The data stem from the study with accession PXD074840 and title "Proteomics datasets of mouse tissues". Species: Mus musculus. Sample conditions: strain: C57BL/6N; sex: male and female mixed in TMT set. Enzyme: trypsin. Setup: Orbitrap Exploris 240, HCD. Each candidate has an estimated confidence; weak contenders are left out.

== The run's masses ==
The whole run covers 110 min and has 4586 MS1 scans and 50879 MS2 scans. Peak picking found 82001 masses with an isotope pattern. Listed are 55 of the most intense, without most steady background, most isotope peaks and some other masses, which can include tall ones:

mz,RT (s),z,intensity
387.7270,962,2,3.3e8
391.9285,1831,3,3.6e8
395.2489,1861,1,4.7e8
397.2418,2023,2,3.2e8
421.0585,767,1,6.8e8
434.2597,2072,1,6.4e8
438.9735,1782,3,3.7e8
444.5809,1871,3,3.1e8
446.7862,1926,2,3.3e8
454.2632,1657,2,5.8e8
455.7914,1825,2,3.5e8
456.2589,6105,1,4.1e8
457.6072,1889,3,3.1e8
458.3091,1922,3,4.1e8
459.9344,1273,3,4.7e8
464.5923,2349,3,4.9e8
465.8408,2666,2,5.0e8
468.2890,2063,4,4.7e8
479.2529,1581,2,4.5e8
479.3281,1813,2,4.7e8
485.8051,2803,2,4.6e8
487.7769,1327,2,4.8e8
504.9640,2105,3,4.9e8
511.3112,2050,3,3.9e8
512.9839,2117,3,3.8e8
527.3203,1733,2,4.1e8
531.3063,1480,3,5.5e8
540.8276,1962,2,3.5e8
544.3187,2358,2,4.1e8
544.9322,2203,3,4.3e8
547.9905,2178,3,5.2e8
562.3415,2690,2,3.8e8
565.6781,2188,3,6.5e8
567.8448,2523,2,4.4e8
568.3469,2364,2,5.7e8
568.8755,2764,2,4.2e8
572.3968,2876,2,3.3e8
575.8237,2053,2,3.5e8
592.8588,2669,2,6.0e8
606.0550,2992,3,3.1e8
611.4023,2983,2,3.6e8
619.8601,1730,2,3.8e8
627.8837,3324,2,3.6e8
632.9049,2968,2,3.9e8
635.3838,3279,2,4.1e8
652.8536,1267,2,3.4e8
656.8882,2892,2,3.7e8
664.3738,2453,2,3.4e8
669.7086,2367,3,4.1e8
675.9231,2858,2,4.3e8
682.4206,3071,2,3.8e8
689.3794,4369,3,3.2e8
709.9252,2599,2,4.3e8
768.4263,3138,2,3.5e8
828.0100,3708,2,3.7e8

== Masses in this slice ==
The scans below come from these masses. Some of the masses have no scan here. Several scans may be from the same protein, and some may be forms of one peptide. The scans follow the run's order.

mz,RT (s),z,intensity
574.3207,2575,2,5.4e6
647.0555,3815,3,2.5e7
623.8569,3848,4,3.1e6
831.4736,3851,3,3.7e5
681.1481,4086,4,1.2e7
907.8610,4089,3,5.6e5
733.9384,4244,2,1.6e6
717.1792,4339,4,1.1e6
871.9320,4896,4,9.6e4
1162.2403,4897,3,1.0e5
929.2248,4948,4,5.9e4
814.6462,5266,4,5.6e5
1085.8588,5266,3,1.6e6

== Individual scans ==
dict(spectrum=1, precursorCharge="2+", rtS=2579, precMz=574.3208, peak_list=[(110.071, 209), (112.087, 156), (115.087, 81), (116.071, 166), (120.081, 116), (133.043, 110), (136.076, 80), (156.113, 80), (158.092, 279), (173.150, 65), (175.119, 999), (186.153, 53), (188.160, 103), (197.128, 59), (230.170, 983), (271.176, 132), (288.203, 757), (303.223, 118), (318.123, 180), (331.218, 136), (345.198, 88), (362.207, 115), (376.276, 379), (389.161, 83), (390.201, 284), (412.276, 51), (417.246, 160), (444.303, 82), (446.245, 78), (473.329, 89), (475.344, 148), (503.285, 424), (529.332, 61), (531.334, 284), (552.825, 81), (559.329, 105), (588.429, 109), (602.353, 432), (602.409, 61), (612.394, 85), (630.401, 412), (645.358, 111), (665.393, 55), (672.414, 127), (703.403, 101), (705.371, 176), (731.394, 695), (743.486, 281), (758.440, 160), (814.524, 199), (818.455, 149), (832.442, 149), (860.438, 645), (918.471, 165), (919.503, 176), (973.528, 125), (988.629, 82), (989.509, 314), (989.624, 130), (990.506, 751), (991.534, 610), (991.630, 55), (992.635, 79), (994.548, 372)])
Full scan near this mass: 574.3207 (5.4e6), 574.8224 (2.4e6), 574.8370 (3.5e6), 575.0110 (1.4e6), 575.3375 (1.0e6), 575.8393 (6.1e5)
Leading candidate: [+229.1629]-C[+57.0215]LVEELR - 0.99
Source protein: Cytochrome P450 2C29 (Cyp2c29, Q64458) (or a close relative)
Annotation:
175.119	y1
288.203	y2
417.246	y3
645.358	y5
758.440	y6
390.201	b1
503.285	b2
602.353	b3
731.394	b4
860.438	b5
973.528	b6
158.092	y1-NH3
271.176	y2-NH3
362.207	a1
703.403	a4
832.442	a5
112.087	immonium R-NH3
133.043	immonium C(cam)
230.170	intact tag

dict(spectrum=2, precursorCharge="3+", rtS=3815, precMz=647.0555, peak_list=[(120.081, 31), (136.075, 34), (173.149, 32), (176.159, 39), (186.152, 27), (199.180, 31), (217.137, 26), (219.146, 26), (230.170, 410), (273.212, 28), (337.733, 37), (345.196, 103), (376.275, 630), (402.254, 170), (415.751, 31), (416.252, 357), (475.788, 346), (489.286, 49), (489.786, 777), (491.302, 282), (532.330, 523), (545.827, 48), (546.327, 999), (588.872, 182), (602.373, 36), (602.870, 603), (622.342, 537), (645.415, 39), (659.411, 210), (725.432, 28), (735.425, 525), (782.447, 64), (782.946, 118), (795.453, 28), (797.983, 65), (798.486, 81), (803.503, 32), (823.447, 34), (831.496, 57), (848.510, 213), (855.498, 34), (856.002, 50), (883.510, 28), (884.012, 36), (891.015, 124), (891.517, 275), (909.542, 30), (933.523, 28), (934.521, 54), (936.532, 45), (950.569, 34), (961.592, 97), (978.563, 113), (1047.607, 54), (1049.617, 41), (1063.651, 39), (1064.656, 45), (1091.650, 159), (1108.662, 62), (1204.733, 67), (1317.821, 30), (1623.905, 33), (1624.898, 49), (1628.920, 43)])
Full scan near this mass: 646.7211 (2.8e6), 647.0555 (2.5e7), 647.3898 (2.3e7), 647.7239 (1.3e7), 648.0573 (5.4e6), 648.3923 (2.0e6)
Leading candidate: [+229.1629]-DK[+229.1629]EFLILMDK[+229.1629] - 0.99
Source protein: Cytochrome P450 2C29 (Cyp2c29, Q64458)
Annotation:
376.275	y1
491.302	y2
622.342	y3
735.425	y4
848.510	y5
961.592	y6
1108.662	y7
797.983	y9(2+)
345.196	b1
831.496	b3
416.252	b3(2+)
978.563	b4
489.786	b4(2+)
1091.650	b5
546.327	b5(2+)
1204.733	b6
602.870	b6(2+)
1317.821	b7
659.411	b7(2+)
782.447	b9(2+)
415.751	y5-H2O(2+)
545.827	y7-H2O(2+)
803.503	a3
950.569	a4
1063.651	a5
120.081	immonium F
230.170	intact tag
782.946	b9(2+) iso1
798.486	y9(2+) iso1
1064.656	a5 iso1

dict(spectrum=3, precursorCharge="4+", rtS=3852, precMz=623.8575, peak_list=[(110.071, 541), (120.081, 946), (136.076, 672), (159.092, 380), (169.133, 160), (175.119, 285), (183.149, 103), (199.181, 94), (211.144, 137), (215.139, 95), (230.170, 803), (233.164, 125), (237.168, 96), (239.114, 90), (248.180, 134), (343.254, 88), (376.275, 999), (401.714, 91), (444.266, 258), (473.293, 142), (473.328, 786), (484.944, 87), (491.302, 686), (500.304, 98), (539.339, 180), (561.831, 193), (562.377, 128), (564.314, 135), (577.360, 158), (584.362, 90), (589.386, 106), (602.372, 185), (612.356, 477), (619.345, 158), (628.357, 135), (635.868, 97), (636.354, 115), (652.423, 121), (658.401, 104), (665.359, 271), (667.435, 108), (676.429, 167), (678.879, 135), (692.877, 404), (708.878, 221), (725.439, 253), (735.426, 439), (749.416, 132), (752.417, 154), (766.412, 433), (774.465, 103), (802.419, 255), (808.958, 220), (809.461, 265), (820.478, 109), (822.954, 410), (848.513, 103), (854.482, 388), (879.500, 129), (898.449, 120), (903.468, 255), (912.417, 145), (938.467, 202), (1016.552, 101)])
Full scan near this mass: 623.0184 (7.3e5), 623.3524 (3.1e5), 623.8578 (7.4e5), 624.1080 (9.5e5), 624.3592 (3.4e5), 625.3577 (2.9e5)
Relative to scan 2, this peptide measures about 553.26 Da heavier. Recurring here: scan 2's y1, y2, y4 and y5. Moved by the same mass, divided by the ion's charge: that scan's b1 to 898.449 (b5 here), b3(2+) to 692.877 (b7(2+) here), b4(2+) to 766.412 (b8(2+) here), b5(2+) to 822.954 (b9(2+) here), b6(2+) to 879.500 (b10(2+) here).
Leading candidate: FDYK[+229.1629]DK[+229.1629]EFLILMDK[+229.1629] - 0.99
Source protein: Cytochrome P450 2C29 (Cyp2c29, Q64458)
Annotation:
376.275	y1
491.302	y2
735.426	y4
848.513	y5
898.449	b5
628.357	b6(2+)
692.877	b7(2+)
766.412	b8(2+)
822.954	b9(2+)
879.500	b10(2+)
473.293	y2-H2O
636.354	int. DYK[+229.1629]
120.081	immonium F
136.076	immonium Y
230.170	intact tag

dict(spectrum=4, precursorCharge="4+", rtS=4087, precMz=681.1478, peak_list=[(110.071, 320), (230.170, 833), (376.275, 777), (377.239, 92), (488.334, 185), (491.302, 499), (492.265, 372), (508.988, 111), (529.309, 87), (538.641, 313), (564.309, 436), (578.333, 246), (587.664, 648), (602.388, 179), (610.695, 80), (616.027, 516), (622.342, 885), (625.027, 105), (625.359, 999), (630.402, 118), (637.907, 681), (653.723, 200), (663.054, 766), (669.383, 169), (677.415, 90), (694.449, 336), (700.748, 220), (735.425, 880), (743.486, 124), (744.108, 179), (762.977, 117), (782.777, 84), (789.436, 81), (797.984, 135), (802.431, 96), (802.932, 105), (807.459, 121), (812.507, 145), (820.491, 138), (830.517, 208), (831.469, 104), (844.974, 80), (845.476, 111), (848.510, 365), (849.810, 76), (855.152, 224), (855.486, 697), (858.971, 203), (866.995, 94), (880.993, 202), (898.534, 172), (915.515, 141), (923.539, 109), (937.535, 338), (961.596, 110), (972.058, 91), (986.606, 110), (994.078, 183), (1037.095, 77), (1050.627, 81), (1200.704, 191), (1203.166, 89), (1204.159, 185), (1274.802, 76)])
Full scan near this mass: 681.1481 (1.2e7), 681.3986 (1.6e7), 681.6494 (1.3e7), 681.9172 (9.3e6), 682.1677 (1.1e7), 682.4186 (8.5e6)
Compared with scan 3, the neutral mass is about 229.16 Da heavier. Shared peaks include that scan's y1, y2, y4 and y5. Moved by the same mass, divided by the ion's charge: that scan's b7(2+) to 807.459, b8(2+) to 880.993, b9(2+) to 937.535, b10(2+) to 994.078.
Leading candidate: [+229.1629]-FDYK[+229.1629]DK[+229.1629]EFLILMDK[+229.1629] - 0.99
Source protein: Cytochrome P450 2C29 (Cyp2c29, Q64458)
Annotation:
376.275	y1
491.302	y2
622.342	y3
735.425	y4
848.510	y5
961.596	y6
797.984	y9(2+)
744.108	y12(3+)
377.239	b1
492.265	b2
564.309	b5(2+)
807.459	b7(2+)
538.641	b7(3+)
880.993	b8(2+)
587.664	b8(3+)
937.535	b9(2+)
625.359	b9(3+)
994.078	b10(2+)
663.054	b10(3+)
1050.627	b11(2+)
700.748	b11(3+)
782.777	b13(3+)
230.170	intact tag
Probably co-isolated: [+229.1629]-VISTLSVGVDHLALDEIK[+229.1629]K[+229.1629]/4 at m/z 681.92, with b4 630.402, b5 743.486, b6 830.517, b8 986.606, b10 1200.704, y7 1274.802

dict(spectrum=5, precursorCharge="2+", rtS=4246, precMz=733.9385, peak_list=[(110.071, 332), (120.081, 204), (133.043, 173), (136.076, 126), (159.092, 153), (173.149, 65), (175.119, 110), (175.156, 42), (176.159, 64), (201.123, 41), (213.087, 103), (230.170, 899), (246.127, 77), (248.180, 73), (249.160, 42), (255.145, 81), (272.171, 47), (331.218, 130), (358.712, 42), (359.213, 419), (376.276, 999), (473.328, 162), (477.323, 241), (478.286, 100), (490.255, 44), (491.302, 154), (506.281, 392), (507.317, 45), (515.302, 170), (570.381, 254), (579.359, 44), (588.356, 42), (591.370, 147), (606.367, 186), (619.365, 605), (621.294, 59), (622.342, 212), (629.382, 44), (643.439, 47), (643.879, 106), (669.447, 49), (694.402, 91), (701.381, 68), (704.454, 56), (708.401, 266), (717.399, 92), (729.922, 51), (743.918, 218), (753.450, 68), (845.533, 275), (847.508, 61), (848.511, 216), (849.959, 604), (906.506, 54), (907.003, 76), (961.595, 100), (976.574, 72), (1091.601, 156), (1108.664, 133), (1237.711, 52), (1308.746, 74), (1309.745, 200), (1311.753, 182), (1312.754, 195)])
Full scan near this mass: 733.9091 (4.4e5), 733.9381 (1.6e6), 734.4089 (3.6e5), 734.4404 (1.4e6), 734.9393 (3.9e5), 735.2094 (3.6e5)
Relative to scan 2, this peptide measures about 472.28 Da lighter. Shared peaks include scan 2's y1, y2, y3, y5, y6 and y7. Shifted by that mass: that scan's b3 to 359.213 (b1 here), b4 to 506.281 (b2 here), b5 to 619.365 (b3 here), b7 to 845.533 (b5 here).
Leading candidate: [+229.1629]-EFLILMDK[+229.1629] - 0.99
Source protein: Cytochrome P450 2C29 (Cyp2c29, Q64458)
Annotation:
376.276	y1
491.302	y2
622.342	y3
848.511	y5
961.595	y6
1108.664	y7
359.213	b1
506.281	b2
619.365	b3
845.533	b5
976.574	b6
1091.601	b7
331.218	a1
478.286	a2
591.370	a3
120.081	immonium F
230.170	intact tag

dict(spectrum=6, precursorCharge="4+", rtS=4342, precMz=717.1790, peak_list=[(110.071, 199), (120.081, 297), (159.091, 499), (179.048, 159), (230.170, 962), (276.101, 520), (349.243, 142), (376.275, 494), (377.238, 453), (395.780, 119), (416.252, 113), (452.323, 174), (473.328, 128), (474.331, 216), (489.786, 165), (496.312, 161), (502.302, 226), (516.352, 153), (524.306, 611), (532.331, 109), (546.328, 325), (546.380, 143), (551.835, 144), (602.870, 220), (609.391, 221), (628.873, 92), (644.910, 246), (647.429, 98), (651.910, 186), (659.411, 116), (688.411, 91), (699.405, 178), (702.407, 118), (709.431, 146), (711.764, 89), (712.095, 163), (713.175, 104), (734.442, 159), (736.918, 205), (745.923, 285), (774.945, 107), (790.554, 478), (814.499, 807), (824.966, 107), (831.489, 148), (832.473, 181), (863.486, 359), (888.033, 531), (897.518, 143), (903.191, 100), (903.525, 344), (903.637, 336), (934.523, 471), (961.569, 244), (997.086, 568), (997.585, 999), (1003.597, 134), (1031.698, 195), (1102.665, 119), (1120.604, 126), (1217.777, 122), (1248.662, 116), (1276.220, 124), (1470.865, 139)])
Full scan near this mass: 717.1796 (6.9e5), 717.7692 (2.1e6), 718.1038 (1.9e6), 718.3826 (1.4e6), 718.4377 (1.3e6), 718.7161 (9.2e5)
Compared with scan 2, the neutral mass is about 926.54 Da heavier. Shared peaks include that scan's b3, b3(2+), b4(2+), b5(2+), b6(2+), b7(2+) and y1.
Leading candidate: [+229.1629]-DK[+229.1629]EFLILMDK[+229.1629]INENVK[+229.1629] - 0.99
Source protein: Cytochrome P450 2C29 (Cyp2c29, Q64458)
Annotation:
376.275	y1
832.473	y5
651.910	y7(2+)
774.945	y9(2+)
888.033	y11(2+)
831.489	b3
416.252	b3(2+)
489.786	b4(2+)
546.328	b5(2+)
602.870	b6(2+)
659.411	b7(2+)
120.081	immonium F
230.170	intact tag
Probably co-isolated: [+229.1629]-FFPLEAWQIGK[+229.1629]K[+229.1629]/3 at m/z 717.77, with b2 524.306, b4 734.442, y3 790.554, b5 863.486, y4 903.637, b6 934.523, y5 1031.698, b7 1120.604, y6 1217.777, b8 1248.662

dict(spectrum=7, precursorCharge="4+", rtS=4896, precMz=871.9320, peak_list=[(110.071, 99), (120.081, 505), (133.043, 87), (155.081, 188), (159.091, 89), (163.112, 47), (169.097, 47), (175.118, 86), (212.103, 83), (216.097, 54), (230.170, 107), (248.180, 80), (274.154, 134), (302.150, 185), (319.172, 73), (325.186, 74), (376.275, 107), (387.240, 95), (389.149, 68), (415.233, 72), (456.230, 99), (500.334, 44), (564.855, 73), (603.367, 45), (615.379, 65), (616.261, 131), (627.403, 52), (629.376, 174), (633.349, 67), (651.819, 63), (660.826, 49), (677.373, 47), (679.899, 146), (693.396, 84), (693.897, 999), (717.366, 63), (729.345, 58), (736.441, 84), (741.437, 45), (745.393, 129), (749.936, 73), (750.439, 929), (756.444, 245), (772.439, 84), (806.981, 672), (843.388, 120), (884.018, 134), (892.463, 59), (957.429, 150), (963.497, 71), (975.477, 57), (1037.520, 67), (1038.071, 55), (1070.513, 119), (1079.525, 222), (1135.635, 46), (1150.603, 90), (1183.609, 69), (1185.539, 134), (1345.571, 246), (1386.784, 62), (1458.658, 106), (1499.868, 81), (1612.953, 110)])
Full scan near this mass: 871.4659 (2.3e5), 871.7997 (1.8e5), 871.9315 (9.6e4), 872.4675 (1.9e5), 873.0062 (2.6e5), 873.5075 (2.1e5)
Leading candidate: TK[+229.1629]GSPC[+57.0215]DPTFILSC[+57.0215]APC[+57.0215]NVIC[+57.0215]SIIFQNR - 0.90
Source protein: Cytochrome P450 2C29 (Cyp2c29, Q64458)
Annotation:
175.118	y1
677.373	y5
1037.520	y8
1150.603	y9
603.367	b4
975.477	b7
660.826	b10(2+)
717.366	b11(2+)
651.819	b10-H2O(2+)
120.081	immonium F
133.043	immonium C(cam)
230.170	intact tag

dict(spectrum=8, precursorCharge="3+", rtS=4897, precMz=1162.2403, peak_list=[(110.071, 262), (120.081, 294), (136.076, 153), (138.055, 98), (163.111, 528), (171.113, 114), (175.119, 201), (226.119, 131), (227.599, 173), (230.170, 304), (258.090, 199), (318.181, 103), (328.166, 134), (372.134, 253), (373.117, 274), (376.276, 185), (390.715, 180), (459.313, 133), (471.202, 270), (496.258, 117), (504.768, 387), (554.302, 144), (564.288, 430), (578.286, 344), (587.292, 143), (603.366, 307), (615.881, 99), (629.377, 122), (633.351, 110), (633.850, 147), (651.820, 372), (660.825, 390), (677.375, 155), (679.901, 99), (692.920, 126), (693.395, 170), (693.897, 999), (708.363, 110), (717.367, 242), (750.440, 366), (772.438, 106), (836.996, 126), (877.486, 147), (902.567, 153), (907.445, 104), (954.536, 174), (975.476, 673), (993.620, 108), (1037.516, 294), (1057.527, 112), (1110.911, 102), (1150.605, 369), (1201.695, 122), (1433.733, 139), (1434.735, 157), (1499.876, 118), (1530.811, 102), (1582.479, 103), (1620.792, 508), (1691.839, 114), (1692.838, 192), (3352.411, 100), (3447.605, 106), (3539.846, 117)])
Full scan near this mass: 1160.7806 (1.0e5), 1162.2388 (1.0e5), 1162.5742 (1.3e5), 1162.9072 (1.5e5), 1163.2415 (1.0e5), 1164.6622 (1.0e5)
Same neutral mass as scan 7, in a different charge state and at about the same time. The peaks in common include that scan's b4, b7, b10(2+), b11(2+), y1, y5, y8 and y9.
Leading candidate: TK[+229.1629]GSPC[+57.0215]DPTFILSC[+57.0215]APC[+57.0215]NVIC[+57.0215]SIIFQNR - 0.99
Source protein: Cytochrome P450 2C29 (Cyp2c29, Q64458)
Annotation:
175.119	y1
564.288	y4
677.375	y5
877.486	y7
1037.516	y8
1150.605	y9
1620.792	y13
1691.839	y14
459.313	b2
603.366	b4
975.476	b7
587.292	b9(2+)
660.825	b10(2+)
1433.733	b11
717.367	b11(2+)
578.286	b9-H2O(2+)
651.820	b10-H2O(2+)
708.363	b11-H2O(2+)
372.134	int. PC[+57.0215]N
373.117	int. PC[+57.0215]D
471.202	int. PC[+57.0215]NV
120.081	immonium F
230.170	intact tag
1434.735	b11 iso1
1692.838	y14 iso1

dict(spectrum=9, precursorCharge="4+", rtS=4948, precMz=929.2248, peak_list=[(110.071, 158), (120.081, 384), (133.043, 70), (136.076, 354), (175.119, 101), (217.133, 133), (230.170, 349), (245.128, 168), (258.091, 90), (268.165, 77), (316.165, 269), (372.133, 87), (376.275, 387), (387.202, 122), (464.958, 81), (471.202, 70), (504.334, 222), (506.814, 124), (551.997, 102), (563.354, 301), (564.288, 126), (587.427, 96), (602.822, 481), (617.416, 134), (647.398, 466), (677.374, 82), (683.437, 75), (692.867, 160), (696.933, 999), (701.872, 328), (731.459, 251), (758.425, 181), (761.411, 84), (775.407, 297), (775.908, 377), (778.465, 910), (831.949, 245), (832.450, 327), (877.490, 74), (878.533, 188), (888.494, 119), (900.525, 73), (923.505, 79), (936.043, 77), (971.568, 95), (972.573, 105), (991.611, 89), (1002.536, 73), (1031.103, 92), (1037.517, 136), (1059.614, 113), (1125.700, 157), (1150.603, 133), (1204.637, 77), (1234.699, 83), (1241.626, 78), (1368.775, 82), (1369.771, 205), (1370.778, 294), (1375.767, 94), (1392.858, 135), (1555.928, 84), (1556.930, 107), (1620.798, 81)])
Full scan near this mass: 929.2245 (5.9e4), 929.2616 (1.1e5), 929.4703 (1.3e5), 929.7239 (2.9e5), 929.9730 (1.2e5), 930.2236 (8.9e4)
Compared with scan 8, this peptide measures about 229.17 Da heavier. Recurring here: scan 8's y1, y4, y5, y7, y8, y9 and y13. Moved by the same mass, divided by the ion's charge: that scan's b7 to 1204.637, b9(2+) to 701.872, b10(2+) to 775.407, b11(2+) to 831.949.
Leading candidate: [+229.1629]-TK[+229.1629]GSPC[+57.0215]DPTFILSC[+57.0215]APC[+57.0215]NVIC[+57.0215]SIIFQNR - 0.90
Source protein: Cytochrome P450 2C29 (Cyp2c29, Q64458)
Annotation:
175.119	y1
564.288	y4
677.374	y5
877.490	y7
1037.517	y8
1150.603	y9
1620.798	y13
1204.637	b7
602.822	b7(2+)
701.872	b9(2+)
775.407	b10(2+)
831.949	b11(2+)
888.494	b12(2+)
692.867	b9-H2O(2+)
372.133	int. PC[+57.0215]N
471.202	int. PC[+57.0215]NV
120.081	immonium F
133.043	immonium C(cam)
230.170	intact tag
775.908	b10(2+) iso1
832.450	b11(2+) iso1

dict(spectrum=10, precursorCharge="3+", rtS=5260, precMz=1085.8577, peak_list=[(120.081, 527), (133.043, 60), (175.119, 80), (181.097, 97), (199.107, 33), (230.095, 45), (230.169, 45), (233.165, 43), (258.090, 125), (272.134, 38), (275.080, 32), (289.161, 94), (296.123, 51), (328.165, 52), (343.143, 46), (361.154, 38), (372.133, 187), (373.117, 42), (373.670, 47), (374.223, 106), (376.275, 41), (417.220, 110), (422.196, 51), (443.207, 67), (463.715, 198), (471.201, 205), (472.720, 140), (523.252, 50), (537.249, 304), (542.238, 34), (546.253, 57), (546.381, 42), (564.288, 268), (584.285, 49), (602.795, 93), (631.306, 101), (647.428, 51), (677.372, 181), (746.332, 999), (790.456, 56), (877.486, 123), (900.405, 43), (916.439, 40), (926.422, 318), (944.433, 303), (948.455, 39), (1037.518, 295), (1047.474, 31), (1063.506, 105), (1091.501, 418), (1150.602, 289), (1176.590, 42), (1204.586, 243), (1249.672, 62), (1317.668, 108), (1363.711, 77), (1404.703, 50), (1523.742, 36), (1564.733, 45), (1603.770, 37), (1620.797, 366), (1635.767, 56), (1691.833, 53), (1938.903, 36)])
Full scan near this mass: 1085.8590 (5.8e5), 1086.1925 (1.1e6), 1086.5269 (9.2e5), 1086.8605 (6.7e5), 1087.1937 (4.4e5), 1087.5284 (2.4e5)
Compared with scan 7, the neutral mass is about 229.15 Da lighter. Recurring here: that scan's y1, y5, y8 and y9. Shifted by that mass: scan 7's b4 to 374.223 (b2 here), b7 to 746.332 (b5 here).
Leading candidate: [+229.1629]-GSPC[+57.0215]DPTFILSC[+57.0215]APC[+57.0215]NVIC[+57.0215]SIIFQNR - 0.99
Source protein: Cytochrome P450 2C29 (Cyp2c29, Q64458)
Annotation:
175.119	y1
289.161	y2
417.220	y3
564.288	y4
677.372	y5
790.456	y6
877.486	y7
1037.518	y8
1150.602	y9
1249.672	y10
1363.711	y11
1523.742	y12
1620.797	y13
1691.833	y14
1938.903	y16
374.223	b2
631.306	b4
746.332	b5
944.433	b7
1091.501	b8
1204.586	b9
1317.668	b10
1404.703	b11
1564.733	b12
1635.767	b13
272.134	y2-NH3
1603.770	y13-NH3
916.439	a7
1063.506	a8
1176.590	a9
181.097	int. PT-H2O
199.107	int. PT
230.095	int. PC[+57.0215]-CO
258.090	int. PC[+57.0215]
275.080	int. C[+57.0215]N
343.143	int. LSC[+57.0215]-H2O
361.154	int. LSC[+57.0215]
372.133	int. PC[+57.0215]N
373.117	int. PC[+57.0215]D
471.201	int. PC[+57.0215]NV
584.285	int. PC[+57.0215]NVI
120.081	immonium F
133.043	immonium C(cam)
230.169	intact tag

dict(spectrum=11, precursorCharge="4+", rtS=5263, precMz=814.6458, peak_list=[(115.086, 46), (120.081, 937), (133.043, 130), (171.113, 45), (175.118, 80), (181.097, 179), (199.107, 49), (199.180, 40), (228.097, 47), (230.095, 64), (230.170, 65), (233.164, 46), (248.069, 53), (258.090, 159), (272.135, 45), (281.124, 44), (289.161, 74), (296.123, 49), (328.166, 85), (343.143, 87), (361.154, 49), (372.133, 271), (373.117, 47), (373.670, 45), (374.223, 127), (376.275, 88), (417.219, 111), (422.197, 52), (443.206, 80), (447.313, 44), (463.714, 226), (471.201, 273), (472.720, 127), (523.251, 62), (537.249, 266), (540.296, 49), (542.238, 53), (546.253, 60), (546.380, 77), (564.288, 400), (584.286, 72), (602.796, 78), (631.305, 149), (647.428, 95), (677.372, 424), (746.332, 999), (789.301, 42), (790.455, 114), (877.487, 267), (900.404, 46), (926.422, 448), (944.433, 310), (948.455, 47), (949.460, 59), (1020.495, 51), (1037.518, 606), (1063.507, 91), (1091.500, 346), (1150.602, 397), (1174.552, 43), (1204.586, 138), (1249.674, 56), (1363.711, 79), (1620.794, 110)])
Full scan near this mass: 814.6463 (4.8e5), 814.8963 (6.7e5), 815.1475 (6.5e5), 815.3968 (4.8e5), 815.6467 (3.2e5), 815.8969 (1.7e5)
Same neutral mass as scan 10, at another charge and at about the same time. Recurring here: scan 10's y5, y6, y7, y8, y9, y10, y11 and y13.
Leading candidate: [+229.1629]-GSPC[+57.0215]DPTFILSC[+57.0215]APC[+57.0215]NVIC[+57.0215]SIIFQNR - 0.99
Source protein: Cytochrome P450 2C29 (Cyp2c29, Q64458)
Annotation:
175.118	y1
289.161	y2
417.219	y3
564.288	y4
677.372	y5
790.455	y6
877.487	y7
1037.518	y8
1150.602	y9
1249.674	y10
1363.711	y11
1620.794	y13
374.223	b2
631.305	b4
746.332	b5
944.433	b7
1091.500	b8
1204.586	b9
272.135	y2-NH3
1020.495	y8-NH3
1063.507	a8
171.113	int. PT-CO
181.097	int. PT-H2O
199.107	int. PT
230.095	int. PC[+57.0215]-CO
248.069	int. SC[+57.0215]
258.090	int. PC[+57.0215]
343.143	int. LSC[+57.0215]-H2O
361.154	int. LSC[+57.0215]
372.133	int. PC[+57.0215]N
373.117	int. PC[+57.0215]D
471.201	int. PC[+57.0215]NV
584.286	int. PC[+57.0215]NVI
120.081	immonium F
133.043	immonium C(cam)
230.170	intact tag

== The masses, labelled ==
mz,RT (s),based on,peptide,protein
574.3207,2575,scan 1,[+229.1629]-C[+57.0215]LVEELR,Cyp2c29 (or a close relative)
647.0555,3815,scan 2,[+229.1629]-DK[+229.1629]EFLILMDK[+229.1629],Cyp2c29
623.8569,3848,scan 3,FDYK[+229.1629]DK[+229.1629]EFLILMDK[+229.1629],Cyp2c29
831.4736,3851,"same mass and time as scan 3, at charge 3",FDYK[+229.1629]DK[+229.1629]EFLILMDK[+229.1629],Cyp2c29
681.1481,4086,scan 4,[+229.1629]-FDYK[+229.1629]DK[+229.1629]EFLILMDK[+229.1629],Cyp2c29
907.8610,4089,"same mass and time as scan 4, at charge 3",[+229.1629]-FDYK[+229.1629]DK[+229.1629]EFLILMDK[+229.1629],Cyp2c29
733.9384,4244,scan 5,[+229.1629]-EFLILMDK[+229.1629],Cyp2c29
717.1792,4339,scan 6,[+229.1629]-DK[+229.1629]EFLILMDK[+229.1629]INENVK[+229.1629],Cyp2c29
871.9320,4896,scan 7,TK[+229.1629]GSPC[+57.0215]DPTFILSC[+57.0215]APC[+57.0215]NVIC[+57.0215]SIIFQNR,Cyp2c29
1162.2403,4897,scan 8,TK[+229.1629]GSPC[+57.0215]DPTFILSC[+57.0215]APC[+57.0215]NVIC[+57.0215]SIIFQNR,Cyp2c29
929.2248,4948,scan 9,[+229.1629]-TK[+229.1629]GSPC[+57.0215]DPTFILSC[+57.0215]APC[+57.0215]NVIC[+57.0215]SIIFQNR,Cyp2c29
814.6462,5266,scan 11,[+229.1629]-GSPC[+57.0215]DPTFILSC[+57.0215]APC[+57.0215]NVIC[+57.0215]SIIFQNR,Cyp2c29
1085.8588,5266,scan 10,[+229.1629]-GSPC[+57.0215]DPTFILSC[+57.0215]APC[+57.0215]NVIC[+57.0215]SIIFQNR,Cyp2c29

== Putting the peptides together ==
- Scans 1, 2, 3, 4, 5, 6, 7, 8, 9, 10 and 11: 7 peptides of Cytochrome P450 2C29 (Cyp2c29, Q64458). These scans cover residues 151-157 and 159-206 of its 490 residues. 1 of the peptides could also come from a close relative.